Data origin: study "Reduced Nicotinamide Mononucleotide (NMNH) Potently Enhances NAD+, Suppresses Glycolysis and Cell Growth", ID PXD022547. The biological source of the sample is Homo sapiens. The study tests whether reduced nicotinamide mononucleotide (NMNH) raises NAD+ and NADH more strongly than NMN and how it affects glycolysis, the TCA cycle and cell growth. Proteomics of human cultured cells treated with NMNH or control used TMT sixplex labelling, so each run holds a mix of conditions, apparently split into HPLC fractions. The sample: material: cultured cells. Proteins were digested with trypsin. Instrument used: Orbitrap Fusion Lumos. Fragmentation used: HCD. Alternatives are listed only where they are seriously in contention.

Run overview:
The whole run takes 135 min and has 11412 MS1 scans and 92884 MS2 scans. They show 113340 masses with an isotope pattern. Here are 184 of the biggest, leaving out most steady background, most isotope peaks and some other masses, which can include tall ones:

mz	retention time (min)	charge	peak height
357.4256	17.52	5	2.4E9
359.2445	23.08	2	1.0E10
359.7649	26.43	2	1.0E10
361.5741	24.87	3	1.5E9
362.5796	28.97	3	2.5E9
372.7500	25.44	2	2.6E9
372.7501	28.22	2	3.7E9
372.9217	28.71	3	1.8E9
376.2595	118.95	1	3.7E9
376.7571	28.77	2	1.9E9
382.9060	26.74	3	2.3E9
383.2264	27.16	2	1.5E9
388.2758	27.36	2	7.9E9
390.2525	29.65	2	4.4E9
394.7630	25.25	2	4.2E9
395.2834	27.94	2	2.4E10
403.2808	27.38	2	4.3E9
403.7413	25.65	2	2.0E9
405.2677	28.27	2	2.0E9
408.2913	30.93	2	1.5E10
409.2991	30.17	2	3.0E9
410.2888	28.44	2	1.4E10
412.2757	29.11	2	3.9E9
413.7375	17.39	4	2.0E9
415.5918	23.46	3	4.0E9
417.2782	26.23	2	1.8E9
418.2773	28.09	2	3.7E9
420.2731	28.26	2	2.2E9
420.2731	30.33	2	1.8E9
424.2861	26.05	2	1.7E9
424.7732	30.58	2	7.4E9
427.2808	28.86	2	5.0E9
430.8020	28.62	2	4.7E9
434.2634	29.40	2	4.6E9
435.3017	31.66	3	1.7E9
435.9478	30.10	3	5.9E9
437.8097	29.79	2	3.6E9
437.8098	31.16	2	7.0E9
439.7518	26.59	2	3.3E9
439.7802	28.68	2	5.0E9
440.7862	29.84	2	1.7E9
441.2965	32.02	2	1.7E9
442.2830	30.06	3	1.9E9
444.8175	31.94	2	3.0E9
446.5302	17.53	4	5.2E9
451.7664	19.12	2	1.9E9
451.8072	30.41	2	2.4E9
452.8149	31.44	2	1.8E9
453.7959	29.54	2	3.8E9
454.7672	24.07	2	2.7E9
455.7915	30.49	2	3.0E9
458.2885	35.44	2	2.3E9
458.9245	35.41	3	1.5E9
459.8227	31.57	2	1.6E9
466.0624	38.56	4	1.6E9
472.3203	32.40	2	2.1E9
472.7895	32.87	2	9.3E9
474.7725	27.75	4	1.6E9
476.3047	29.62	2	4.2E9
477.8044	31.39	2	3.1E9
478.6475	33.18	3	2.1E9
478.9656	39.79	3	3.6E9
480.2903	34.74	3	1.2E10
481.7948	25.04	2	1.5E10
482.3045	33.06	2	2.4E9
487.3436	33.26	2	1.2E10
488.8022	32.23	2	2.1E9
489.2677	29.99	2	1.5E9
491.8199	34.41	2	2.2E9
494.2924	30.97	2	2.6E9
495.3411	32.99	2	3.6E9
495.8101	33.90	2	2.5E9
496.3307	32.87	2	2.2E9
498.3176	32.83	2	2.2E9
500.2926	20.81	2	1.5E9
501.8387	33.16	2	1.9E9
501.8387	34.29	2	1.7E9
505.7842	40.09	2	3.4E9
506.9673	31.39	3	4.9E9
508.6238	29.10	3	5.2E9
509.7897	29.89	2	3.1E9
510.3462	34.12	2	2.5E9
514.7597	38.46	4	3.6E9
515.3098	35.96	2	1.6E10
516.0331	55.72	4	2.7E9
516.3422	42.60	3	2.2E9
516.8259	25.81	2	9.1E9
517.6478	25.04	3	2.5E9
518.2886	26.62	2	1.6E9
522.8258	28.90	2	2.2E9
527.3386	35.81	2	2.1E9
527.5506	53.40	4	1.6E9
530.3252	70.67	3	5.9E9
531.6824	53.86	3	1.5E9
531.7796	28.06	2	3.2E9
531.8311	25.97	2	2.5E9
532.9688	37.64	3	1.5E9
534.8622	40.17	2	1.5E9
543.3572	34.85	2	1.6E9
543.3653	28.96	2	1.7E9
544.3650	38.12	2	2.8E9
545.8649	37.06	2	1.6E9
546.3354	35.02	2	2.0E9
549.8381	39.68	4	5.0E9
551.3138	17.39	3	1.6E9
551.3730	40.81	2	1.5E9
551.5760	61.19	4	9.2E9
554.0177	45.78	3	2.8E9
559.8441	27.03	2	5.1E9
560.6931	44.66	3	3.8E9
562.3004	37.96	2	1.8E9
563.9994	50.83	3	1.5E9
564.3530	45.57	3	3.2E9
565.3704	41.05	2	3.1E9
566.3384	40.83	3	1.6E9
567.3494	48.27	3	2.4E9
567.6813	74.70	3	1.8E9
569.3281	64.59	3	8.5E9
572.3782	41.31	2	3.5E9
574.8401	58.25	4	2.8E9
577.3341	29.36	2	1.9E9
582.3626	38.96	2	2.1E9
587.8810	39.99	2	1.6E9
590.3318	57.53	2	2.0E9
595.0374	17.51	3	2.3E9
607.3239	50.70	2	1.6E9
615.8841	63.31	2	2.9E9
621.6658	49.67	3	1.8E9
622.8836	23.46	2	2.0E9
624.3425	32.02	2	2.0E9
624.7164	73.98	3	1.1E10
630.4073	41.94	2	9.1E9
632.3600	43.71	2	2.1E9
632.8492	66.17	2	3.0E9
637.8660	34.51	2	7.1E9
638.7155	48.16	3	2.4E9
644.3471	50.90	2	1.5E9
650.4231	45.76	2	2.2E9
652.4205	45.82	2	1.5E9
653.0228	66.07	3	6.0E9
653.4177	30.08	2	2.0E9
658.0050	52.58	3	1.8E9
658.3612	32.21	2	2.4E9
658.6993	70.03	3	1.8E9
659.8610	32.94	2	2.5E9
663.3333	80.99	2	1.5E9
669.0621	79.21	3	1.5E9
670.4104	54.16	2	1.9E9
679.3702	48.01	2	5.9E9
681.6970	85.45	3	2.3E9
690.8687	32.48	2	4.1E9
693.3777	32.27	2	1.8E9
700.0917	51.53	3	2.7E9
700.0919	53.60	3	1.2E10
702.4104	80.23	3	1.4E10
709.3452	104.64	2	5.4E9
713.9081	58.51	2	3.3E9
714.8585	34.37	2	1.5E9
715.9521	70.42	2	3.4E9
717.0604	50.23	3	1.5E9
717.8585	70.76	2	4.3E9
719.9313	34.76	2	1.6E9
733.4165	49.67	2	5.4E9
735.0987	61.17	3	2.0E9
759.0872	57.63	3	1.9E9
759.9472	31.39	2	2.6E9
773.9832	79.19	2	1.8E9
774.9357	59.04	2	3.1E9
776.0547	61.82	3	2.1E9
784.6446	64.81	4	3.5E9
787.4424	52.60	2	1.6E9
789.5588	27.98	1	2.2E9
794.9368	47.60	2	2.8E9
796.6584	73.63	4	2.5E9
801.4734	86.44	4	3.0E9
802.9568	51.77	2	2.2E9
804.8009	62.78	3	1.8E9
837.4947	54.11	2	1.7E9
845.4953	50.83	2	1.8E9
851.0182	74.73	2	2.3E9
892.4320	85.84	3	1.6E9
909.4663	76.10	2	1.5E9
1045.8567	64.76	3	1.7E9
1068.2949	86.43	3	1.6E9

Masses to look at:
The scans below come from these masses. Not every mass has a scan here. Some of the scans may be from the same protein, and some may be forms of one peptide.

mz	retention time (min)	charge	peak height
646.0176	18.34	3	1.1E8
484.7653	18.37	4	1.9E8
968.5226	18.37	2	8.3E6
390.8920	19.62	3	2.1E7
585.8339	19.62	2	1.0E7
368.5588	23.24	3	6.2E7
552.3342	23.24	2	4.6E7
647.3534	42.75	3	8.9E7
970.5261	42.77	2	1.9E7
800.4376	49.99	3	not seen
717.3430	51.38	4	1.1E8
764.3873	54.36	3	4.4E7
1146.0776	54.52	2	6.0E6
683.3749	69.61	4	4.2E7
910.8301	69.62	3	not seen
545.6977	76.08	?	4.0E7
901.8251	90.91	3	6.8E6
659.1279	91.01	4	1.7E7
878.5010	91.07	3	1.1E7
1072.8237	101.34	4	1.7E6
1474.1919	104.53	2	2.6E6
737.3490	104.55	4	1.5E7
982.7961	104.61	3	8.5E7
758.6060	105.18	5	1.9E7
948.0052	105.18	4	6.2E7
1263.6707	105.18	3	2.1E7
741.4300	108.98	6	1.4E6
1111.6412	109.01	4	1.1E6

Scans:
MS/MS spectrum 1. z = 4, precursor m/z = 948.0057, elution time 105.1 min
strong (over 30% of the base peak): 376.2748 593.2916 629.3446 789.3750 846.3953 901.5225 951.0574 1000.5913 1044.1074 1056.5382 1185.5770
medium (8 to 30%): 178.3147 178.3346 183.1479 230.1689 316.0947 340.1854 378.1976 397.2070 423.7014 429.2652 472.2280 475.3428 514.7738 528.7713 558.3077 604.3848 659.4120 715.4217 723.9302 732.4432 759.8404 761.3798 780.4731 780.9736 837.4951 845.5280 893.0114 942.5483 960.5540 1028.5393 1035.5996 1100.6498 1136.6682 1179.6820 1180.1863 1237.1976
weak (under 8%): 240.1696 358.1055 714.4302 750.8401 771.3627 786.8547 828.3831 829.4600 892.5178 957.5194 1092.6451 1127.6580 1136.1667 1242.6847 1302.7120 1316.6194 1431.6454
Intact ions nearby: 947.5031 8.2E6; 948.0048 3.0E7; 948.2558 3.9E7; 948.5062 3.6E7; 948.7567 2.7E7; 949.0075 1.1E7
First choice: [TMT6plex]-AQEAC[Carbamidomethyl]GPLEMDSALSVVQNLEK[TMT6plex]DLQEVK[TMT6plex]
Match probability: 99%
Source protein: Talin-1 (TLN1, Q9Y490)
Identified fragments:
y(1)+ 376.27
y(2)+ 475.34
y(3)+ 604.38
y(4)+ 732.44
y(5)+ 845.53
y(6)+ 960.55
y(7)++ 659.41
y(8)++ 723.93
y(9)++ 780.47
y(10)++ 837.50
y(11)++ 901.52
y(12)++ 951.06
y(13)++ 1000.59
y(14)++ 1044.11
y(15)++ 1100.65
y(16)++ 1136.17
y(17)++ 1179.68
y(18)++ 1237.20
y(19)++ 1302.71
b(2)+ 429.27
b(3)+ 558.31
b(4)+ 629.34
b(5)+ 789.38
b(6)+ 846.40
b(8)+ 1056.54
b(9)+ 1185.58
b(10)+ 1316.62
b(11)+ 1431.65
y(4)-H2O+ 714.43
y(4)-NH3+ 715.42
y(6)-H2O+ 942.55
y(11)-H2O++ 892.52
y(11)-NH3++ 893.01
y(14)-NH3++ 1035.60
y(16)-NH3++ 1127.66
b(5)-H2O+ 771.36
b(6)-H2O+ 828.38
a(5)+ 761.38
a(8)+ 1028.54
int PLE 340.19
int GPLE 397.21
tag ion 230.17
y(9)++ iso1 780.97
y(16)++ iso1 1136.67
y(17)++ iso1 1180.19

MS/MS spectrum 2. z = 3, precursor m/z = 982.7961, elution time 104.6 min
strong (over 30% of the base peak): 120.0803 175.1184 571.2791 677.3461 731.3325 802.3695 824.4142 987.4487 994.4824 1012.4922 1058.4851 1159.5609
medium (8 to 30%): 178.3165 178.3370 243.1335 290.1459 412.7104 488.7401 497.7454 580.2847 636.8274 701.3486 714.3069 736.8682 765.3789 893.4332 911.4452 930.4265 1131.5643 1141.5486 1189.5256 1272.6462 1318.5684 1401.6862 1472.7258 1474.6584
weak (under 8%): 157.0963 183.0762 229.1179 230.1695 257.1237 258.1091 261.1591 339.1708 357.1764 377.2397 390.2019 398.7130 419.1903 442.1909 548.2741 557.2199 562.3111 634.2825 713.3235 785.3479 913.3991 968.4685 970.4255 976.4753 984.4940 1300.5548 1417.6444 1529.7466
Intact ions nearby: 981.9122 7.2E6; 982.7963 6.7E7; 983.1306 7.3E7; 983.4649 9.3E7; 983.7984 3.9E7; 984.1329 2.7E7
First choice: [TMT6plex]-FGQDFSTFLEAGVEMAGQAPSQEDR
Match probability: 99%
Source protein: Talin-1 (TLN1, Q9Y490)
Identified fragments:
y(1)+ 175.12
y(2)+ 290.15
y(3)+ 419.19
y(5)+ 634.28
y(6)+ 731.33
y(7)+ 802.37
y(8)+ 930.43
y(9)+ 987.45
y(10)+ 1058.49
y(11)+ 1189.53
y(12)+ 1318.57
y(13)+ 1417.64
y(14)+ 1474.66
b(1)+ 377.24
b(4)+ 677.35
b(5)+ 824.41
b(6)+ 911.45
b(7)+ 1012.49
b(8)+ 1159.56
b(9)+ 1272.65
b(10)+ 1401.69
b(11)+ 1472.73
b(12)+ 1529.75
y(6)-H2O+ 713.32
y(6)-NH3+ 714.31
y(7)-NH3+ 785.35
y(8)-NH3+ 913.40
y(9)-NH3+ 970.43
y(12)-H2O+ 1300.55
b(6)-H2O+ 893.43
b(7)-H2O+ 994.48
b(8)-H2O+ 1141.55
a(7)+ 984.49
a(8)+ 1131.56
int GV 157.10
int VE 229.12
int LE 243.13
int AGQ 257.12
int QE 258.11
int FL 261.16
int EAGV 357.18
int FLE 390.20
int PSQE 442.19
int PSQED 557.22
immonium F 120.08
tag ion 230.17

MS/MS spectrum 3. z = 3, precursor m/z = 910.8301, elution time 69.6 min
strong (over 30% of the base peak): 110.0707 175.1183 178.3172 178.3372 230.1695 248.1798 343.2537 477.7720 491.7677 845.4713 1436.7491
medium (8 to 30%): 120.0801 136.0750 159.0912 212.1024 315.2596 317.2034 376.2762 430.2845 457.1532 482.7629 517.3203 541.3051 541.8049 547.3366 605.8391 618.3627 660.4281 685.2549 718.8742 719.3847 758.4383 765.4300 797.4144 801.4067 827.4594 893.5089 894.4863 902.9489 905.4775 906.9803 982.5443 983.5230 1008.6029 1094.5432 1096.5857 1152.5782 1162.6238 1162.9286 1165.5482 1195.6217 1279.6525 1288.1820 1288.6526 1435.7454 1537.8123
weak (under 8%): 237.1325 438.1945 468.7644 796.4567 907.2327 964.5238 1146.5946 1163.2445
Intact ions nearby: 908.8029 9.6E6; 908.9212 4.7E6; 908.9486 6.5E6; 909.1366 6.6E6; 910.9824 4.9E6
First choice: [TMT6plex]-LPNFGSHVLTPAEMEAFK[TMT6plex]QR
Match probability: 90%
Source protein: GTPase-activating protein and VPS9 domain-containing protein 1 (GAPVD1, Q14C86)
Identified fragments:
y(1)+ 175.12
y(3)+ 660.43
y(10)+ 1435.75
b(1)+ 343.25
b(5)+ 758.44
b(6)+ 845.47
b(7)++ 491.77
b(8)++ 541.31
b(6)-H2O+ 827.46
b(7)-H2O+ 964.52
b(7)-H2O++ 482.76
a(1)+ 315.26
immonium H 110.07
immonium F 120.08
tag ion 230.17
b(8)++ iso1 541.80

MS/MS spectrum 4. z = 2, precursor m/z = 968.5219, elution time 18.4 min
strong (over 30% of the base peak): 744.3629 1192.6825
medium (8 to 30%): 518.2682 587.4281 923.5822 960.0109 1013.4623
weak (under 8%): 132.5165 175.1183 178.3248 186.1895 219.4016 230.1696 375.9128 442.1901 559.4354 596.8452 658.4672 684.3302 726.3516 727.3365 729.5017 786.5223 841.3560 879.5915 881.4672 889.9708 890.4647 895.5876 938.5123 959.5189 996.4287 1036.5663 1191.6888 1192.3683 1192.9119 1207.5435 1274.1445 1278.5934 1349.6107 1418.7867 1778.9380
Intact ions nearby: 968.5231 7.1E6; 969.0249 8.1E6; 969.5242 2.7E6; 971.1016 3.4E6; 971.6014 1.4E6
First choice: [TMT6plex]-K[TMT6plex]AAGHPGDPESQQR
Match probability: 99%
Source protein: Talin-1 (TLN1, Q9Y490)
Identified fragments:
y(1)+ 175.12
y(4)+ 518.27
y(6)+ 744.36
y(9)+ 1013.46
y(11)+ 1207.54
y(13)+ 1349.61
b(1)+ 587.43
b(2)+ 658.47
b(3)+ 729.50
b(4)+ 786.52
b(5)+ 923.58
b(8)+ 1192.68
b(8)++ 596.85
b(10)+ 1418.79
b(13)++ 881.47
y(6)-H2O+ 726.35
y(6)-NH3+ 727.34
y(9)-NH3+ 996.43
a(1)+ 559.44
a(5)+ 895.59
precursor-H2O++ 959.52
precursor-NH3++ 960.01
int PESQ 442.19
tag ion 230.17

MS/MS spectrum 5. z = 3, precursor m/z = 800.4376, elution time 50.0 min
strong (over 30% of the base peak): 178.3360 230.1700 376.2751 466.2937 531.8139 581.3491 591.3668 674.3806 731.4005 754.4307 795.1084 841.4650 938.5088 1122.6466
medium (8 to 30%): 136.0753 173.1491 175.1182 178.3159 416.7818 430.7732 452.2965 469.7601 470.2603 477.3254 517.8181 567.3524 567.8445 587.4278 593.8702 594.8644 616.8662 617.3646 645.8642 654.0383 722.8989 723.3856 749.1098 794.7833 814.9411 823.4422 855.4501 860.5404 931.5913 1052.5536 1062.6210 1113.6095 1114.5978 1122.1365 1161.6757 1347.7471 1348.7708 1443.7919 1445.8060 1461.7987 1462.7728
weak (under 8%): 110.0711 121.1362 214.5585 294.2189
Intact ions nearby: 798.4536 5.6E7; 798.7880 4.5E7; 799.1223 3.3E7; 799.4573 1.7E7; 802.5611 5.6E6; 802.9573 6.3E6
First choice: [TMT6plex]-K[TMT6plex]LC[Carbamidomethyl]AMVADNPSYNTK[TMT6plex]
Match probability: 99%
Source protein: DNA ligase 3 (LIG3, P49916)
Identified fragments:
y(1)+ 376.28
y(2)+ 477.33
y(3)+ 591.37
y(4)+ 754.43
y(5)+ 841.47
y(6)+ 938.51
y(6)++ 469.76
y(7)+ 1052.55
b(1)+ 587.43
b(1)++ 294.22
b(3)+ 860.54
b(3)++ 430.77
b(4)+ 931.59
b(4)++ 466.29
b(5)+ 1062.62
b(5)++ 531.81
b(6)+ 1161.68
b(6)++ 581.35
b(7)++ 616.87
b(8)+ 1347.75
b(8)++ 674.38
b(9)+ 1461.80
b(9)++ 731.40
b(11)++ 823.44
b(9)-H2O+ 1443.79
b(11)-NH3++ 814.94
immonium Y 136.08
tag ion 230.17
y(6)++ iso1 470.26
b(7)++ iso1 617.36

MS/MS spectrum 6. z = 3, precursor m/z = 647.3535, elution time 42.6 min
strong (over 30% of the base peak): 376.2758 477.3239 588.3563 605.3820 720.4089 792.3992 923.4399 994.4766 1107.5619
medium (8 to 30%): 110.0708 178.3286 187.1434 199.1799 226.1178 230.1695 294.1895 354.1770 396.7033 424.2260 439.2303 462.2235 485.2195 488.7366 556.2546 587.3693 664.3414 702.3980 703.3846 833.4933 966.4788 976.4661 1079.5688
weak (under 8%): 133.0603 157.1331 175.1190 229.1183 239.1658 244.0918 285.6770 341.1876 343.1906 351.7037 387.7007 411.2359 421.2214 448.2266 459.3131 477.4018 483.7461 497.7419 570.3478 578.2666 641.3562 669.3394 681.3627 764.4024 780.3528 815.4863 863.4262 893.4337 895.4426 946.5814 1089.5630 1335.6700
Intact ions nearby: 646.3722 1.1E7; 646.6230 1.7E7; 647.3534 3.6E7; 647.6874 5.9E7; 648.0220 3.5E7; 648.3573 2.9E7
First choice: TLSHPQQMALLDQTK[TMT6plex]
Match probability: 99%
Source protein: Talin-1 (TLN1, Q9Y490)
Identified fragments:
y(1)+ 376.28
y(2)+ 477.32
y(2)++ 239.17
y(3)+ 605.38
y(4)+ 720.41
y(5)+ 833.49
y(6)+ 946.58
b(4)+ 439.23
b(6)+ 664.34
b(7)+ 792.40
b(7)++ 396.70
b(8)+ 923.44
b(8)++ 462.22
b(9)+ 994.48
b(9)++ 497.74
b(10)+ 1107.56
b(12)+ 1335.67
y(2)-H2O+ 459.31
y(3)-H2O+ 587.37
y(3)-NH3+ 588.36
y(3)-H2O++ 294.19
y(4)-H2O+ 702.40
y(4)-NH3+ 703.38
y(4)-H2O++ 351.70
y(5)-H2O+ 815.49
b(4)-H2O+ 421.22
b(7)-H2O++ 387.70
b(9)-H2O+ 976.47
b(9)-H2O++ 488.74
a(2)+ 187.14
a(4)+ 411.24
a(7)+ 764.40
a(8)+ 895.44
a(9)+ 966.48
a(10)+ 1079.57
precursor-H2O+++ 641.36
int PQ 226.12
int LD 229.12
int DQ 244.09
int PQQ 354.18
int PQQM 485.22
int PQQMA 556.25
int PQQMAL 669.34
immonium H 110.07
tag ion 230.17

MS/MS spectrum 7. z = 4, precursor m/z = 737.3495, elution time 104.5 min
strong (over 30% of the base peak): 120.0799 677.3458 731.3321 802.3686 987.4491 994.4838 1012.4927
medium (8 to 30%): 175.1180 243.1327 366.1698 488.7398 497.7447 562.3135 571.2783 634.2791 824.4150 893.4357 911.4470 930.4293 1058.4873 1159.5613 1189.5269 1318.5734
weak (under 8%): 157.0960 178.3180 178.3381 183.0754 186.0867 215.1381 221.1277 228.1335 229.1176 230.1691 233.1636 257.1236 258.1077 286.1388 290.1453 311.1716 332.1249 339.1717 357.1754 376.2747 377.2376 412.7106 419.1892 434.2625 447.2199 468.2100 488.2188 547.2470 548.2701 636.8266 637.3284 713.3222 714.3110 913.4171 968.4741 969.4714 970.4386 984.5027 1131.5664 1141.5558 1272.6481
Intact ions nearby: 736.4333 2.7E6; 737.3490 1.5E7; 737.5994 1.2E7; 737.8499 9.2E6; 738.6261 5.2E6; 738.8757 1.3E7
Same neutral mass as scan 2, in a different charge state and at about the same time. Recurring here: that scan's y(5)+, y(6)+, y(7)+, y(8)+, y(9)+, y(10)+, y(11)+ and y(12)+.
First choice: [TMT6plex]-FGQDFSTFLEAGVEMAGQAPSQEDR
Match probability: 99%
Source protein: Talin-1 (TLN1, Q9Y490)
Identified fragments:
y(1)+ 175.12
y(2)+ 290.15
y(3)+ 419.19
y(4)+ 547.25
y(5)+ 634.28
y(6)+ 731.33
y(6)++ 366.17
y(7)+ 802.37
y(8)+ 930.43
y(9)+ 987.45
y(10)+ 1058.49
y(11)+ 1189.53
y(12)+ 1318.57
b(1)+ 377.24
b(2)+ 434.26
b(3)+ 562.31
b(4)+ 677.35
b(5)+ 824.42
b(6)+ 911.45
b(7)+ 1012.49
b(8)+ 1159.56
b(9)+ 1272.65
y(6)-H2O+ 713.32
y(6)-NH3+ 714.31
b(6)-H2O+ 893.44
b(7)-H2O+ 994.48
b(8)-H2O+ 1141.56
a(7)+ 984.50
a(8)+ 1131.57
int GV 157.10
int GQ 186.09
int LE-CO 215.14
int AGV 228.13
int VE 229.12
int LE 243.13
int AGQ 257.12
int QE 258.11
int GVE 286.14
int EMA 332.12
int EAGV 357.18
immonium F 120.08
tag ion 230.17

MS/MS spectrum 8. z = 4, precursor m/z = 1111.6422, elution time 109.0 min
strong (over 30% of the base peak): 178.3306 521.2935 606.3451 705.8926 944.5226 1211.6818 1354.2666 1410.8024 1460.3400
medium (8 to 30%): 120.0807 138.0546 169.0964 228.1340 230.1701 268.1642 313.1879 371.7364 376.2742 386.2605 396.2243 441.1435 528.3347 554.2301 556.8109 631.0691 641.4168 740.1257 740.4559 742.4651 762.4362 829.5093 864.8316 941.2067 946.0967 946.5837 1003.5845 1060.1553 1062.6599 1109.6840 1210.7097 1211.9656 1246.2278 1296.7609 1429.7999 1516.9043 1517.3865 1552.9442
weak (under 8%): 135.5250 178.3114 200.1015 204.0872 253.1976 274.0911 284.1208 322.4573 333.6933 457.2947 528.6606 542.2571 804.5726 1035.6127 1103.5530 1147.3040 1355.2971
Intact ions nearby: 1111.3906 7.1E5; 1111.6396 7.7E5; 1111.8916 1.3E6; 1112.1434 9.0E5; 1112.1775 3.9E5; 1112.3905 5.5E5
First choice: [TMT6plex]-GVAALTSDPAVQAIVLDTASDVLDK[TMT6plex]ASSLIEEAK[TMT6plex]K[TMT6plex] as its M+1 isotope
Match probability: 99%
Source protein: Talin-1 (TLN1, Q9Y490)
Identified fragments:
y(1)+ 376.27
y(3)+ 804.57
y(5)+ 1062.66
y(11)++ 946.10
y(11)+++ 631.07
y(13)++ 1060.16
y(14)++ 1109.68
y(14)+++ 740.13
y(16)++ 1210.71
y(17)++ 1246.23
y(18)++ 1296.76
y(18)+++ 864.83
y(19)++ 1354.27
y(21)++ 1460.34
y(22)++ 1516.90
b(2)+ 386.26
b(3)+ 457.29
b(4)+ 528.33
b(5)+ 641.42
b(6)+ 742.47
b(7)+ 829.51
b(8)+ 944.52
b(11)+ 1211.68
b(13)+ 1410.80
int PA 169.10
int QA 200.10
int VQ 228.13
int PAV 268.16
int QAI 313.19
int PAVQ 396.22
tag ion 230.17
y(14)+++ iso1 740.46

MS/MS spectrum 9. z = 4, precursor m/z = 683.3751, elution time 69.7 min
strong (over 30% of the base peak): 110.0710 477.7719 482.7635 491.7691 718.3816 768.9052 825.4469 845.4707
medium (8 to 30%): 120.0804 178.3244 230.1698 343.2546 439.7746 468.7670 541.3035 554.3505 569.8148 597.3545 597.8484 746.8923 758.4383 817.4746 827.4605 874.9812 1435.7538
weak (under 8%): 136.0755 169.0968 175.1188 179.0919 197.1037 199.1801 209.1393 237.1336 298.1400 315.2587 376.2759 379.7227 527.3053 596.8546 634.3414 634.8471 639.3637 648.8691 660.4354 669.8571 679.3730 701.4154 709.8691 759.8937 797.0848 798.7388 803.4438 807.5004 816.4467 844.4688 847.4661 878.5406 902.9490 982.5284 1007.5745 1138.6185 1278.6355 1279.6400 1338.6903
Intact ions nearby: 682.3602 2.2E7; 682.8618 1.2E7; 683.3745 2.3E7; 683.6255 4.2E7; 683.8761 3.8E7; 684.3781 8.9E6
Same neutral mass as scan 3, in a different charge state and at about the same time. Shared peaks include that scan's b(1)+, b(5)+, b(6)+, b(7)++, b(8)++, y(1)+, y(3)+ and y(10)+.
First choice: [TMT6plex]-LPNFGSHVLTPAEMEAFK[TMT6plex]QR
Match probability: 99%
Source protein: GTPase-activating protein and VPS9 domain-containing protein 1 (GAPVD1, Q14C86)
Identified fragments:
y(1)+ 175.12
y(3)+ 660.44
y(4)+ 807.50
y(5)+ 878.54
y(5)++ 439.77
y(6)+ 1007.57
y(7)+ 1138.62
y(7)++ 569.81
y(8)++ 634.34
y(9)++ 669.86
y(10)+ 1435.75
y(10)++ 718.38
y(11)++ 768.91
y(12)++ 825.45
y(13)++ 874.98
b(1)+ 343.25
b(3)+ 554.35
b(4)+ 701.42
b(5)+ 758.44
b(6)+ 845.47
b(7)+ 982.53
b(7)++ 491.77
b(8)++ 541.30
b(9)++ 597.85
y(10)-NH3++ 709.87
y(11)-H2O++ 759.89
y(12)-H2O++ 816.45
b(6)-H2O+ 827.46
b(7)-H2O++ 482.76
b(10)-H2O++ 639.36
a(1)+ 315.26
a(6)+ 817.47
int PA 169.10
int HV-CO 209.14
int HV 237.13
int PAE 298.14
immonium H 110.07
immonium F 120.08
tag ion 230.17
y(8)++ iso1 634.85

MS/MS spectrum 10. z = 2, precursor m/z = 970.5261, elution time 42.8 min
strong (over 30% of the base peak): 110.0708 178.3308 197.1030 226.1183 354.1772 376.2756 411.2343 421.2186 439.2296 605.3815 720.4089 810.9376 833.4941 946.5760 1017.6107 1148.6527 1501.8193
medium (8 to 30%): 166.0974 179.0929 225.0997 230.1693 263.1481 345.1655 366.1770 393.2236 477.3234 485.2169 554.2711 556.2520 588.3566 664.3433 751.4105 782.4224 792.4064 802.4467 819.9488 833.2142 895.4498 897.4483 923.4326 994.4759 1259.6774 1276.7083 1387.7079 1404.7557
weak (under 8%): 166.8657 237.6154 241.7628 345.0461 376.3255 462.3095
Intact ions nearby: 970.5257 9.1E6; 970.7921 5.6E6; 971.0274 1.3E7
Same neutral mass as scan 6, in a different charge state and at about the same time. Shared peaks include that scan's b(8)+, b(9)+, y(1)+, y(2)+, y(3)+, y(4)+, y(5)+ and y(6)+.
First choice: TLSHPQQMALLDQTK[TMT6plex]
Match probability: 99%
Source protein: Talin-1 (TLN1, Q9Y490)
Identified fragments:
y(1)+ 376.28
y(2)+ 477.32
y(3)+ 605.38
y(4)+ 720.41
y(5)+ 833.49
y(6)+ 946.58
y(7)+ 1017.61
y(8)+ 1148.65
y(9)+ 1276.71
y(10)+ 1404.76
y(11)+ 1501.82
y(11)++ 751.41
y(12)++ 819.95
b(4)+ 439.23
b(6)+ 664.34
b(7)+ 792.41
b(8)+ 923.43
b(9)+ 994.48
y(3)-NH3+ 588.36
y(9)-NH3+ 1259.68
y(12)-H2O++ 810.94
b(4)-H2O+ 421.22
a(4)+ 411.23
a(8)+ 895.45
int SH-CO 197.10
int SH 225.10
int PQ 226.12
int PQQ 354.18
int PQQM 485.22
int PQQMA 556.25
immonium H 110.07
tag ion 230.17

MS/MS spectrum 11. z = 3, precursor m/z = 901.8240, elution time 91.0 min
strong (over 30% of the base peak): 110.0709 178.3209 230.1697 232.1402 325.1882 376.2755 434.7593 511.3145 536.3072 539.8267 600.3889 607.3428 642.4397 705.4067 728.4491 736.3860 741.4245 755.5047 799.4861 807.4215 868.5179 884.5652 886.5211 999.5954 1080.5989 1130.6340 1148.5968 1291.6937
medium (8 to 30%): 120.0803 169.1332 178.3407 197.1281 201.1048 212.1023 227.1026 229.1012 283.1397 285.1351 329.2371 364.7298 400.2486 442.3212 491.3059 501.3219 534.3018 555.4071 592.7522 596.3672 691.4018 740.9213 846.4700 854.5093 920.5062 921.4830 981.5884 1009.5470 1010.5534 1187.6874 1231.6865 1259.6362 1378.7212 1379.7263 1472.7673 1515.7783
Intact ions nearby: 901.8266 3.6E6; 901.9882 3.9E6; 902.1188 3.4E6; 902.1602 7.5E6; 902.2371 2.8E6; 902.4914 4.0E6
First choice: [TMT6plex]-ALSVQASLMTPVQPMLAEAC[Carbamidomethyl]K[TMT6plex]
Match probability: 99%
Source protein: DNA ligase 3 (LIG3, P49916)
Identified fragments:
y(1)+ 376.28
y(2)+ 536.31
y(3)+ 607.34
y(4)+ 736.39
y(5)+ 807.42
y(6)+ 920.51
y(8)+ 1148.60
y(11)+ 1472.77
b(3)+ 501.32
b(4)+ 600.39
b(5)+ 728.45
b(6)+ 799.49
b(7)+ 886.52
b(8)+ 999.60
b(9)+ 1130.63
b(10)+ 1231.69
y(9)-NH3+ 1259.64
b(8)-H2O+ 981.59
int PVQ 325.19
tag ion 230.17

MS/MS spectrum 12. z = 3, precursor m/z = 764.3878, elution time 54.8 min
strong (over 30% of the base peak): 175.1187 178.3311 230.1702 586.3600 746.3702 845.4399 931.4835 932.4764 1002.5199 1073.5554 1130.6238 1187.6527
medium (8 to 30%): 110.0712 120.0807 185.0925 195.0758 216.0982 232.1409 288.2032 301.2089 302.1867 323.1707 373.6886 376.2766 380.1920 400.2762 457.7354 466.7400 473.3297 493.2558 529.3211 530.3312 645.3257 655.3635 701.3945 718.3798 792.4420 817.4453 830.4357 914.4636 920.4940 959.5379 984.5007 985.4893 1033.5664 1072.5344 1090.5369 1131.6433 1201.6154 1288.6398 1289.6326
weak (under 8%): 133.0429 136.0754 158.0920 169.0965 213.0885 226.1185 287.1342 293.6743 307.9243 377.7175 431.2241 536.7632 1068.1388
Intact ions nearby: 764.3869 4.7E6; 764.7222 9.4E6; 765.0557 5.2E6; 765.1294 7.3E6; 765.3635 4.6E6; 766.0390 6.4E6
First choice: [TMT6plex]-AVEGC[Carbamidomethyl]VSASQAATEDGQLLR
Match probability: 99%
Source protein: Talin-1 (TLN1, Q9Y490)
Identified fragments:
y(1)+ 175.12
y(2)+ 288.20
y(5)+ 586.36
y(6)+ 701.39
y(7)+ 830.44
y(8)+ 931.48
y(9)+ 1002.52
y(10)+ 1073.56
y(11)+ 1201.62
y(12)+ 1288.64
b(1)+ 301.21
b(2)+ 400.28
b(3)+ 529.32
b(5)+ 746.37
b(6)+ 845.44
b(7)+ 932.48
b(9)+ 1090.54
b(11)+ 1289.63
y(1)-NH3+ 158.09
y(8)-NH3++ 457.74
y(9)-H2O+ 984.50
y(9)-NH3++ 493.26
b(7)-H2O+ 914.46
b(8)-H2O+ 985.49
b(9)-H2O+ 1072.53
a(5)+ 718.38
a(6)+ 817.45
int SQ 216.10
int ASQ 287.13
immonium C(cam) 133.04
tag ion 230.17

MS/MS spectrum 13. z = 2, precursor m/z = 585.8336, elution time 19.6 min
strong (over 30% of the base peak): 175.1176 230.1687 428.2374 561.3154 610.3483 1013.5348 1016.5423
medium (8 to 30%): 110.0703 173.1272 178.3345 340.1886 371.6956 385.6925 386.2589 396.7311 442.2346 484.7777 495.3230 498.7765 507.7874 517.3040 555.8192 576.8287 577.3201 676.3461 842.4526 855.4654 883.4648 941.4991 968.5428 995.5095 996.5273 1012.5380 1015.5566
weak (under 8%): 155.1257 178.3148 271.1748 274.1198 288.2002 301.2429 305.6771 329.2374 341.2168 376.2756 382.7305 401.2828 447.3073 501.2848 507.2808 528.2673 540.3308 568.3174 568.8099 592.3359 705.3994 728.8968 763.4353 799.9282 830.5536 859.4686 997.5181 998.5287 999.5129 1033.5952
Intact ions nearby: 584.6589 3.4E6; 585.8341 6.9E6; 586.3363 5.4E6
First choice: HK[TMT6plex]DC[Carbamidomethyl]LLR
Match probability: 99%
Source protein: DNA ligase 3 (LIG3, P49916)
Identified fragments:
y(1)+ 175.12
y(2)+ 288.20
y(3)+ 401.28
y(4)+ 561.32
y(5)+ 676.35
y(6)+ 1033.60
y(6)++ 517.30
b(2)+ 495.32
b(3)+ 610.35
b(4)++ 385.69
b(5)+ 883.46
b(5)++ 442.23
b(6)++ 498.78
y(2)-NH3+ 271.17
b(3)-H2O+ 592.34
a(5)+ 855.47
precursor-H2O++ 576.83
precursor-NH3++ 577.32
immonium H 110.07
tag ion 230.17

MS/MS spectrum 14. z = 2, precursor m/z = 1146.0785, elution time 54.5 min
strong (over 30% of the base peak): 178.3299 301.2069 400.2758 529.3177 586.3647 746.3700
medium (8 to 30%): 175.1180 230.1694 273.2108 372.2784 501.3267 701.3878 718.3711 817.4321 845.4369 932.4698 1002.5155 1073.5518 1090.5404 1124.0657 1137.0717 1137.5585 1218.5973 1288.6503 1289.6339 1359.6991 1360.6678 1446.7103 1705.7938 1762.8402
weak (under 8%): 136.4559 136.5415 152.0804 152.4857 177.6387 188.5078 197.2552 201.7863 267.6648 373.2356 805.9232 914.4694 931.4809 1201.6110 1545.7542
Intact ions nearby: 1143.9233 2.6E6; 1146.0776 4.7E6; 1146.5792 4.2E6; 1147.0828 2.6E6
Same neutral mass as scan 12, at another charge and at about the same time. The peaks in common include scan 12's y(1)+, y(5)+, y(6)+, y(8)+, y(9)+, y(10)+, y(11)+ and y(12)+.
First choice: [TMT6plex]-AVEGC[Carbamidomethyl]VSASQAATEDGQLLR
Match probability: 99%
Source protein: Talin-1 (TLN1, Q9Y490)
Identified fragments:
y(1)+ 175.12
y(5)+ 586.36
y(6)+ 701.39
y(8)+ 931.48
y(9)+ 1002.52
y(10)+ 1073.55
y(11)+ 1201.61
y(12)+ 1288.65
y(13)+ 1359.70
y(14)+ 1446.71
b(1)+ 301.21
b(2)+ 400.28
b(3)+ 529.32
b(5)+ 746.37
b(6)+ 845.44
b(7)+ 932.47
b(9)+ 1090.54
b(10)+ 1218.60
b(11)+ 1289.63
b(12)+ 1360.67
b(15)+ 1705.79
b(7)-H2O+ 914.47
a(1)+ 273.21
a(2)+ 372.28
a(3)+ 501.33
a(5)+ 718.37
precursor-H2O++ 1137.07
precursor-NH3++ 1137.56
tag ion 230.17

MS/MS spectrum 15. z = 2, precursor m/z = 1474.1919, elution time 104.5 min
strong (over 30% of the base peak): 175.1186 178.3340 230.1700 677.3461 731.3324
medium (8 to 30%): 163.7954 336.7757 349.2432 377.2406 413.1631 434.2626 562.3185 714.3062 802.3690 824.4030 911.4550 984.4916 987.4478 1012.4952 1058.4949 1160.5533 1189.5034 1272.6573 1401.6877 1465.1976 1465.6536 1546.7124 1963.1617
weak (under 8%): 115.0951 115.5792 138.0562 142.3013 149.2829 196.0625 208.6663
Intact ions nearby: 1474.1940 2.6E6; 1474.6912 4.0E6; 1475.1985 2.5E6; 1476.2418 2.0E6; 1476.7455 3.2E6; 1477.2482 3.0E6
First choice: [TMT6plex]-FGQDFSTFLEAGVEMAGQAPSQEDR as its M+1 isotope
Match probability: 99%
Source protein: Talin-1 (TLN1, Q9Y490)
Identified fragments:
y(1)+ 175.12
y(6)+ 731.33
y(7)+ 802.37
y(9)+ 987.45
y(10)+ 1058.49
b(1)+ 377.24
b(2)+ 434.26
b(3)+ 562.32
b(4)+ 677.35
b(5)+ 824.40
b(6)+ 911.46
b(7)+ 1012.50
b(9)+ 1272.66
b(10)+ 1401.69
y(6)-NH3+ 714.31
a(1)+ 349.24
precursor-NH3++ 1465.20
tag ion 230.17

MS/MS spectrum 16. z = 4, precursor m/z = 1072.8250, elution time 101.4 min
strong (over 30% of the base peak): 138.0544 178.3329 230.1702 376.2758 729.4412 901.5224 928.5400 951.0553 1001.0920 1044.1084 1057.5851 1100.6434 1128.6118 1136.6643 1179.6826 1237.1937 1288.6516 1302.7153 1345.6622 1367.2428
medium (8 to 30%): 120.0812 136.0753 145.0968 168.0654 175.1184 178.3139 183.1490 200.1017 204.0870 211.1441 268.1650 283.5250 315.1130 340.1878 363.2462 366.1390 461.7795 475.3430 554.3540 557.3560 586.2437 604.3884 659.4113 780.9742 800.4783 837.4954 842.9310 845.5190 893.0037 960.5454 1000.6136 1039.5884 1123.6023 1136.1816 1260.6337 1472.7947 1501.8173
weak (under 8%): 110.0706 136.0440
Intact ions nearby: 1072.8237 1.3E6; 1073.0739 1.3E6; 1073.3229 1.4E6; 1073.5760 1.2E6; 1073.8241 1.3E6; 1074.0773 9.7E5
Compared with scan 1, this peptide measures about 499.28 Da heavier. The peaks in common include that scan's y(11)++, y(12)++, y(14)++, y(15)++, y(16)++, y(17)++, y(18)++ and y(19)++. Shifted by that mass: scan 1's b(2)+ to 928.54 (b(7)+ here), b(3)+ to 1057.59 (b(8)+ here), b(4)+ to 1128.61 (b(9)+ here), b(5)+ to 1288.65 (b(10)+ here), b(6)+ to 1345.66 (b(11)+ here).
First choice: TAAQK[TMT6plex]AQEAC[Carbamidomethyl]GPLEMDSALSVVQNLEK[TMT6plex]DLQEVK[TMT6plex]
Match probability: 99%
Source protein: Talin-1 (TLN1, Q9Y490)
Identified fragments:
y(1)+ 376.28
y(2)+ 475.34
y(3)+ 604.39
y(5)+ 845.52
y(6)+ 960.55
y(7)++ 659.41
y(10)++ 837.50
y(11)++ 901.52
y(12)++ 951.06
y(14)++ 1044.11
y(15)++ 1100.64
y(16)++ 1136.18
y(17)++ 1179.68
y(18)++ 1237.19
y(19)++ 1302.72
y(20)++ 1367.24
b(5)+ 729.44
b(6)+ 800.48
b(7)+ 928.54
b(8)+ 1057.59
b(9)+ 1128.61
b(10)+ 1288.65
b(11)+ 1345.66
b(14)++ 842.93
y(11)-NH3++ 893.00
b(8)-H2O+ 1039.59
a(2)+ 145.10
int PL-CO 183.15
int AQ 200.10
int PL 211.14
int GPL 268.17
int C[Carbamidomethyl]GP 315.11
int PLE 340.19
int AQK[TMT6plex] 557.36
tag ion 230.17

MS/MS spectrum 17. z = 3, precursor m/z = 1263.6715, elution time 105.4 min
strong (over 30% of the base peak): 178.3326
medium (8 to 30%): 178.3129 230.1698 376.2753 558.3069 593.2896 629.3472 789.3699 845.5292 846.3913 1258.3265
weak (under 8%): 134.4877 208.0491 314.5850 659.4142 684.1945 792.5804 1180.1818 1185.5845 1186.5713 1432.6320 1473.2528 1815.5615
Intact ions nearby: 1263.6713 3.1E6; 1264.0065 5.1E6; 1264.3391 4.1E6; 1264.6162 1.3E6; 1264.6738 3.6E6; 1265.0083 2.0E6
Same neutral mass as scan 1, at another charge and at about the same time. Recurring here: scan 1's b(3)+, b(4)+, b(5)+, b(6)+, b(9)+, y(1)+, y(5)+ and y(7)++.
First choice: [TMT6plex]-AQEAC[Carbamidomethyl]GPLEMDSALSVVQNLEK[TMT6plex]DLQEVK[TMT6plex]
Match probability: 90%
Source protein: Talin-1 (TLN1, Q9Y490)
Identified fragments:
y(1)+ 376.28
y(5)+ 845.53
y(7)++ 659.41
b(3)+ 558.31
b(4)+ 629.35
b(5)+ 789.37
b(6)+ 846.39
b(9)+ 1185.58
tag ion 230.17

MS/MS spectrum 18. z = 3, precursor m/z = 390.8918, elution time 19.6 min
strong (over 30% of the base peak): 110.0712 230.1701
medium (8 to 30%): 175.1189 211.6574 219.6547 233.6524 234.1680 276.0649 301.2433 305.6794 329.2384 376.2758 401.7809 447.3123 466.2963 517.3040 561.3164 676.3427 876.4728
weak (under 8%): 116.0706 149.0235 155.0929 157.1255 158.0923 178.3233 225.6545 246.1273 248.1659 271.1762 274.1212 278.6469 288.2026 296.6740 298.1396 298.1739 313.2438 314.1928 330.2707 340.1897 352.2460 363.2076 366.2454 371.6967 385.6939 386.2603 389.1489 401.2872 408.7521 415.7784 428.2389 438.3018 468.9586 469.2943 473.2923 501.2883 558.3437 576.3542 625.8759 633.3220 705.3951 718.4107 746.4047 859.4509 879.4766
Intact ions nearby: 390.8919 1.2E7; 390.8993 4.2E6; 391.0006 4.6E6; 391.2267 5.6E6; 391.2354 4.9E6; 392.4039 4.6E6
Same neutral mass as scan 13, at another charge and at about the same time. Shared peaks include scan 13's b(4)++, y(1)+, y(2)+, y(3)+, y(4)+, y(5)+ and y(6)++.
First choice: HK[TMT6plex]DC[Carbamidomethyl]LLR
Match probability: 99%
Source protein: DNA ligase 3 (LIG3, P49916)
Identified fragments:
y(1)+ 175.12
y(2)+ 288.20
y(3)+ 401.29
y(4)+ 561.32
y(5)+ 676.34
y(6)++ 517.30
b(2)++ 248.17
b(3)++ 305.68
b(4)++ 385.69
y(1)-NH3+ 158.09
y(2)-NH3+ 271.18
b(3)-H2O++ 296.67
int DC[Carbamidomethyl]L 389.15
int K[TMT6plex]DC[Carbamidomethyl] 633.32
int K[TMT6plex]DC[Carbamidomethyl]L 746.40
immonium H 110.07
tag ion 230.17

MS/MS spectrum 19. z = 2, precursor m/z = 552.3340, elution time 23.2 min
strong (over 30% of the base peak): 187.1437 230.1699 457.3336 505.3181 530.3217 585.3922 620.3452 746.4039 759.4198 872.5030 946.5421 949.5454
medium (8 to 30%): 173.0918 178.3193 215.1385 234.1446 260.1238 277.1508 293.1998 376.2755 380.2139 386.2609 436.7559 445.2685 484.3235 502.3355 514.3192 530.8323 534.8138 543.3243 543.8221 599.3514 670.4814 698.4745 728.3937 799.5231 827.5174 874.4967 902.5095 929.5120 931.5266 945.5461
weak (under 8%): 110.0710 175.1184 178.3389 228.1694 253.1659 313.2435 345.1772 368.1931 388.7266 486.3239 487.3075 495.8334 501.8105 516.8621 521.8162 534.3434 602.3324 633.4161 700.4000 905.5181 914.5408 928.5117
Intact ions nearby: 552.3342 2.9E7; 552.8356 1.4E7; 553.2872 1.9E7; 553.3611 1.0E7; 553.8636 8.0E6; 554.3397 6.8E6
First choice: TLLRDEK[TMT6plex]
Match probability: 99%
Source protein: Talin-1 (TLN1, Q9Y490)
Identified fragments:
y(1)+ 376.28
y(2)+ 505.32
y(3)+ 620.35
y(4)++ 388.73
y(5)++ 445.27
y(6)++ 501.81
b(2)+ 215.14
b(4)+ 484.32
b(5)+ 599.35
b(6)+ 728.39
y(2)-H2O+ 487.31
y(3)-H2O+ 602.33
y(4)-NH3+ 759.42
y(4)-NH3++ 380.21
y(5)-NH3+ 872.50
y(5)-NH3++ 436.76
a(2)+ 187.14
a(6)+ 700.40
precursor-H2O++ 543.32
precursor-NH3++ 543.82
tag ion 230.17

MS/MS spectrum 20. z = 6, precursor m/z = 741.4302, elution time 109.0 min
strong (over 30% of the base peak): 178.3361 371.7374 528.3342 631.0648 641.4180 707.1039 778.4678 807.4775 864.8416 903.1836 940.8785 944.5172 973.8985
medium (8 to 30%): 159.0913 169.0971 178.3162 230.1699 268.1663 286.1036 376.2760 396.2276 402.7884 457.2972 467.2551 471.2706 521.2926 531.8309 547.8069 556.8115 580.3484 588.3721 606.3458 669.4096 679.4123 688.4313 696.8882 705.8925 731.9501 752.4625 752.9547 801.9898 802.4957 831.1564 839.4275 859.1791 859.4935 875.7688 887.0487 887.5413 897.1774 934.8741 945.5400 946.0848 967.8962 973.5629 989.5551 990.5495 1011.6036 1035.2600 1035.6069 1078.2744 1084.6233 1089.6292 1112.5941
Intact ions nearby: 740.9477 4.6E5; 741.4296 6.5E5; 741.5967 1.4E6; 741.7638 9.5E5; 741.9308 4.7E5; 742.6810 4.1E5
First choice: [TMT6plex]-GVAALTSDPAVQAIVLDTASDVLDK[TMT6plex]ASSLIEEAK[TMT6plex]K[TMT6plex] as its M+1 isotope
Match probability: 99%
Source protein: Talin-1 (TLN1, Q9Y490)
Identified fragments:
y(1)+ 376.28
y(3)++ 402.79
y(5)++ 531.83
y(6)++ 588.37
y(8)++ 688.43
y(9)++ 731.95
y(11)+++ 631.06
y(12)+++ 669.41
y(13)+++ 707.10
y(15)+++ 778.47
y(16)+++ 807.48
y(17)+++ 831.16
y(18)+++ 864.84
y(19)+++ 903.18
y(20)+++ 940.88
y(21)+++ 973.90
y(22)+++ 1011.60
b(3)+ 457.30
b(4)+ 528.33
b(5)+ 641.42
b(8)+ 944.52
int PA 169.10
int PAV 268.17
int PAVQAI 580.35
tag ion 230.17

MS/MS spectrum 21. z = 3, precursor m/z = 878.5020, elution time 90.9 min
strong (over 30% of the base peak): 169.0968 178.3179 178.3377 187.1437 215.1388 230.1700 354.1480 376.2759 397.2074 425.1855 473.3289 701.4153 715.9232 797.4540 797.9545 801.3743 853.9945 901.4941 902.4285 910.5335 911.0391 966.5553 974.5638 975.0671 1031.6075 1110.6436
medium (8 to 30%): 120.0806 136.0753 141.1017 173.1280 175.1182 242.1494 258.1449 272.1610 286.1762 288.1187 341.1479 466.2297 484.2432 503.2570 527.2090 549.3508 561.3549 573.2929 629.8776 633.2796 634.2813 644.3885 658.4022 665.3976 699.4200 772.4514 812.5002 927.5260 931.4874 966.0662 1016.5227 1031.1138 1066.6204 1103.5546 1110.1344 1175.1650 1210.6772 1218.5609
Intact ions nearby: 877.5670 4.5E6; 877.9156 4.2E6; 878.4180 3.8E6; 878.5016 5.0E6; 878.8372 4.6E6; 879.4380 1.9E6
First choice: TLAESALQLLYTAK[TMT6plex]EAGGNPK[TMT6plex]
Match probability: 99%
Source protein: Talin-1 (TLN1, Q9Y490)
Identified fragments:
y(1)+ 376.28
y(2)+ 473.33
y(4)+ 644.39
y(5)+ 701.42
y(6)+ 772.45
y(7)+ 901.49
y(8)++ 629.88
y(9)++ 665.40
y(10)++ 715.92
y(11)++ 797.45
y(12)++ 853.99
y(13)++ 910.53
y(14)++ 974.56
y(15)++ 1031.11
y(16)++ 1066.62
y(17)++ 1110.13
b(2)+ 215.14
b(3)+ 286.18
b(6)+ 573.29
b(4)-H2O+ 397.21
b(5)-H2O+ 484.24
a(2)+ 187.14
int LQ 242.15
int SAL 272.16
int AES 288.12
immonium Y 136.08
tag ion 230.17
y(11)++ iso1 797.95
y(13)++ iso1 911.04
y(14)++ iso1 975.07

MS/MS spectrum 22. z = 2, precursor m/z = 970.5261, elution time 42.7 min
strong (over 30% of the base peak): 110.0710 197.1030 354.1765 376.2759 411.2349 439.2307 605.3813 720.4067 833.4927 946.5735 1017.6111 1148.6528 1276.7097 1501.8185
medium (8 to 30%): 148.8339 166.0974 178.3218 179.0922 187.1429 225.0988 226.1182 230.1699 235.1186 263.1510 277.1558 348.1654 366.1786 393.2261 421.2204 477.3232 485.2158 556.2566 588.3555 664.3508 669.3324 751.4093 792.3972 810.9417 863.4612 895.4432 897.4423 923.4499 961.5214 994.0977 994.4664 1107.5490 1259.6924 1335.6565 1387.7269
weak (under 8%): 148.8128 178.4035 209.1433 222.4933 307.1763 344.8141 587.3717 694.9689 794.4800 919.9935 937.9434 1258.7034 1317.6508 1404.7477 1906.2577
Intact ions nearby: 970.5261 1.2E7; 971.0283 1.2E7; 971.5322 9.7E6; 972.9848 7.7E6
Same precursor as scan 10 and at about the same time. The peaks in common include scan 10's y(5)+, y(6)+, y(7)+, y(8)+, y(9)+, y(10)+, y(11)+ and y(11)++.
First choice: TLSHPQQMALLDQTK[TMT6plex]
Match probability: 99%
Source protein: Talin-1 (TLN1, Q9Y490)
Identified fragments:
y(1)+ 376.28
y(2)+ 477.32
y(3)+ 605.38
y(4)+ 720.41
y(5)+ 833.49
y(6)+ 946.57
y(7)+ 1017.61
y(8)+ 1148.65
y(9)+ 1276.71
y(10)+ 1404.75
y(11)+ 1501.82
y(11)++ 751.41
y(13)++ 863.46
y(14)++ 919.99
b(4)+ 439.23
b(6)+ 664.35
b(7)+ 792.40
b(8)+ 923.45
b(9)+ 994.47
b(10)+ 1107.55
b(12)+ 1335.66
y(3)-H2O+ 587.37
y(3)-NH3+ 588.36
y(9)-H2O+ 1258.70
y(9)-NH3+ 1259.69
y(10)-NH3+ 1387.73
y(12)-H2O++ 810.94
b(4)-H2O+ 421.22
b(12)-H2O+ 1317.65
a(2)+ 187.14
a(4)+ 411.23
a(8)+ 895.44
precursor-H2O++ 961.52
int SH-CO 197.10
int SH 225.10
int PQ 226.12
int HP 235.12
int PQQ 354.18
int PQQM 485.22
int PQQMA 556.26
int PQQMAL 669.33
immonium H 110.07
tag ion 230.17

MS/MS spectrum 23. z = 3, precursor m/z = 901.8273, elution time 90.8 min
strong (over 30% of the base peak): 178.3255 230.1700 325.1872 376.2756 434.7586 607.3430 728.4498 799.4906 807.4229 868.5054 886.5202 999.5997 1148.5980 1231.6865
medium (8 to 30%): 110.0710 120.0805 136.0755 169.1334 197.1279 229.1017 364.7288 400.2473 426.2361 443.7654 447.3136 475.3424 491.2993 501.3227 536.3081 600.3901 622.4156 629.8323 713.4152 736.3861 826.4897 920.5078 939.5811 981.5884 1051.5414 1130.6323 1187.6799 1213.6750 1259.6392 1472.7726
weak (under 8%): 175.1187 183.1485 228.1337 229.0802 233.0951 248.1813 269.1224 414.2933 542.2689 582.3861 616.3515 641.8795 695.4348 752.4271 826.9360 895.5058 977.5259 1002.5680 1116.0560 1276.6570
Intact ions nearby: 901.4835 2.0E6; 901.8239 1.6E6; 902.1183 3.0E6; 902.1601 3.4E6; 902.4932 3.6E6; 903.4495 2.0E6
Same precursor as scan 11 and at about the same time. Shared peaks include scan 11's y(1)+, y(2)+, y(3)+, y(4)+, y(5)+, y(6)+, y(8)+ and y(11)+.
First choice: [TMT6plex]-ALSVQASLMTPVQPMLAEAC[Carbamidomethyl]K[TMT6plex]
Match probability: 99%
Source protein: DNA ligase 3 (LIG3, P49916)
Identified fragments:
y(1)+ 376.28
y(2)+ 536.31
y(3)+ 607.34
y(4)+ 736.39
y(5)+ 807.42
y(6)+ 920.51
y(7)+ 1051.54
y(8)+ 1148.60
y(9)+ 1276.66
y(11)+ 1472.77
b(2)+ 414.29
b(3)+ 501.32
b(4)+ 600.39
b(5)+ 728.45
b(6)+ 799.49
b(7)+ 886.52
b(8)+ 999.60
b(9)+ 1130.63
b(10)+ 1231.69
y(9)-NH3+ 1259.64
y(9)-H2O++ 629.83
b(4)-H2O+ 582.39
b(7)-H2O+ 868.51
b(8)-H2O+ 981.59
b(10)-H2O+ 1213.68
int PV-CO 169.13
int PV 197.13
int VQ 228.13
int PM 229.10
int MT 233.10
int PVQ 325.19
int TPVQ 426.24
tag ion 230.17

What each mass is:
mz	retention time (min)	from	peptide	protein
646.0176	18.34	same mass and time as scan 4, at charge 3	[TMT6plex]-K[TMT6plex]AAGHPGDPESQQR	TLN1
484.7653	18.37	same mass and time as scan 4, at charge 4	[TMT6plex]-K[TMT6plex]AAGHPGDPESQQR	TLN1
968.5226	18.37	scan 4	[TMT6plex]-K[TMT6plex]AAGHPGDPESQQR	TLN1
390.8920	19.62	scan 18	HK[TMT6plex]DC[Carbamidomethyl]LLR	LIG3
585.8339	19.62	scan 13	HK[TMT6plex]DC[Carbamidomethyl]LLR	LIG3
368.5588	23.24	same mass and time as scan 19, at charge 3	TLLRDEK[TMT6plex]	TLN1
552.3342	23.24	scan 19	TLLRDEK[TMT6plex]	TLN1
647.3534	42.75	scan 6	TLSHPQQMALLDQTK[TMT6plex]	TLN1
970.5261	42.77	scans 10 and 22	TLSHPQQMALLDQTK[TMT6plex]	TLN1
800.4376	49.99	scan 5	[TMT6plex]-K[TMT6plex]LC[Carbamidomethyl]AMVADNPSYNTK[TMT6plex]	LIG3
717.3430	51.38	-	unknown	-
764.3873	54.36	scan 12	[TMT6plex]-AVEGC[Carbamidomethyl]VSASQAATEDGQLLR	TLN1
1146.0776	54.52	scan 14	[TMT6plex]-AVEGC[Carbamidomethyl]VSASQAATEDGQLLR	TLN1
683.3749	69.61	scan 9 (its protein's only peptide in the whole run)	[TMT6plex]-LPNFGSHVLTPAEMEAFK[TMT6plex]QR	GAPVD1 (rests on one peptide)
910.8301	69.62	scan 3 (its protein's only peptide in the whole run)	[TMT6plex]-LPNFGSHVLTPAEMEAFK[TMT6plex]QR	GAPVD1 (rests on one peptide)
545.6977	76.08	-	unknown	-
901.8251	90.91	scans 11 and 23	[TMT6plex]-ALSVQASLMTPVQPMLAEAC[Carbamidomethyl]K[TMT6plex]	LIG3
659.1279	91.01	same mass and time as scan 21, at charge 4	TLAESALQLLYTAK[TMT6plex]EAGGNPK[TMT6plex]	TLN1
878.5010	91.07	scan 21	TLAESALQLLYTAK[TMT6plex]EAGGNPK[TMT6plex]	TLN1
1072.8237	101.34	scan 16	TAAQK[TMT6plex]AQEAC[Carbamidomethyl]GPLEMDSALSVVQNLEK[TMT6plex]DLQEVK[TMT6plex]	TLN1
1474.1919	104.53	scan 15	[TMT6plex]-FGQDFSTFLEAGVEMAGQAPSQEDR as its M+1 isotope	TLN1
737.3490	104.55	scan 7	[TMT6plex]-FGQDFSTFLEAGVEMAGQAPSQEDR	TLN1
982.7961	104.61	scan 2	[TMT6plex]-FGQDFSTFLEAGVEMAGQAPSQEDR	TLN1
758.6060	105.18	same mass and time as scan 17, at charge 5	[TMT6plex]-AQEAC[Carbamidomethyl]GPLEMDSALSVVQNLEK[TMT6plex]DLQEVK[TMT6plex]	TLN1
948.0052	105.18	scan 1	[TMT6plex]-AQEAC[Carbamidomethyl]GPLEMDSALSVVQNLEK[TMT6plex]DLQEVK[TMT6plex]	TLN1
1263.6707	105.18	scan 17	[TMT6plex]-AQEAC[Carbamidomethyl]GPLEMDSALSVVQNLEK[TMT6plex]DLQEVK[TMT6plex]	TLN1
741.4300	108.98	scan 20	[TMT6plex]-GVAALTSDPAVQAIVLDTASDVLDK[TMT6plex]ASSLIEEAK[TMT6plex]K[TMT6plex] as its M+1 isotope	TLN1
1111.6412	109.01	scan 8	[TMT6plex]-GVAALTSDPAVQAIVLDTASDVLDK[TMT6plex]ASSLIEEAK[TMT6plex]K[TMT6plex] as its M+1 isotope	TLN1

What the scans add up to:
- Scans 1, 2, 4, 6, 7, 8, 10, 12, 14, 15, 16, 17, 19, 20, 21 and 22: 9 peptides of Talin-1 (TLN1, Q9Y490). These scans cover residues 150-156, 746-765, 1036-1068, 1137-1184, 1274-1298 and 1752-1787 of its 2541 residues.
- Scans 5, 11, 13, 18 and 23: 3 peptides of DNA ligase 3 (LIG3, P49916). These scans cover residues 258-264, 268-282 and 470-490 of its 1009 residues.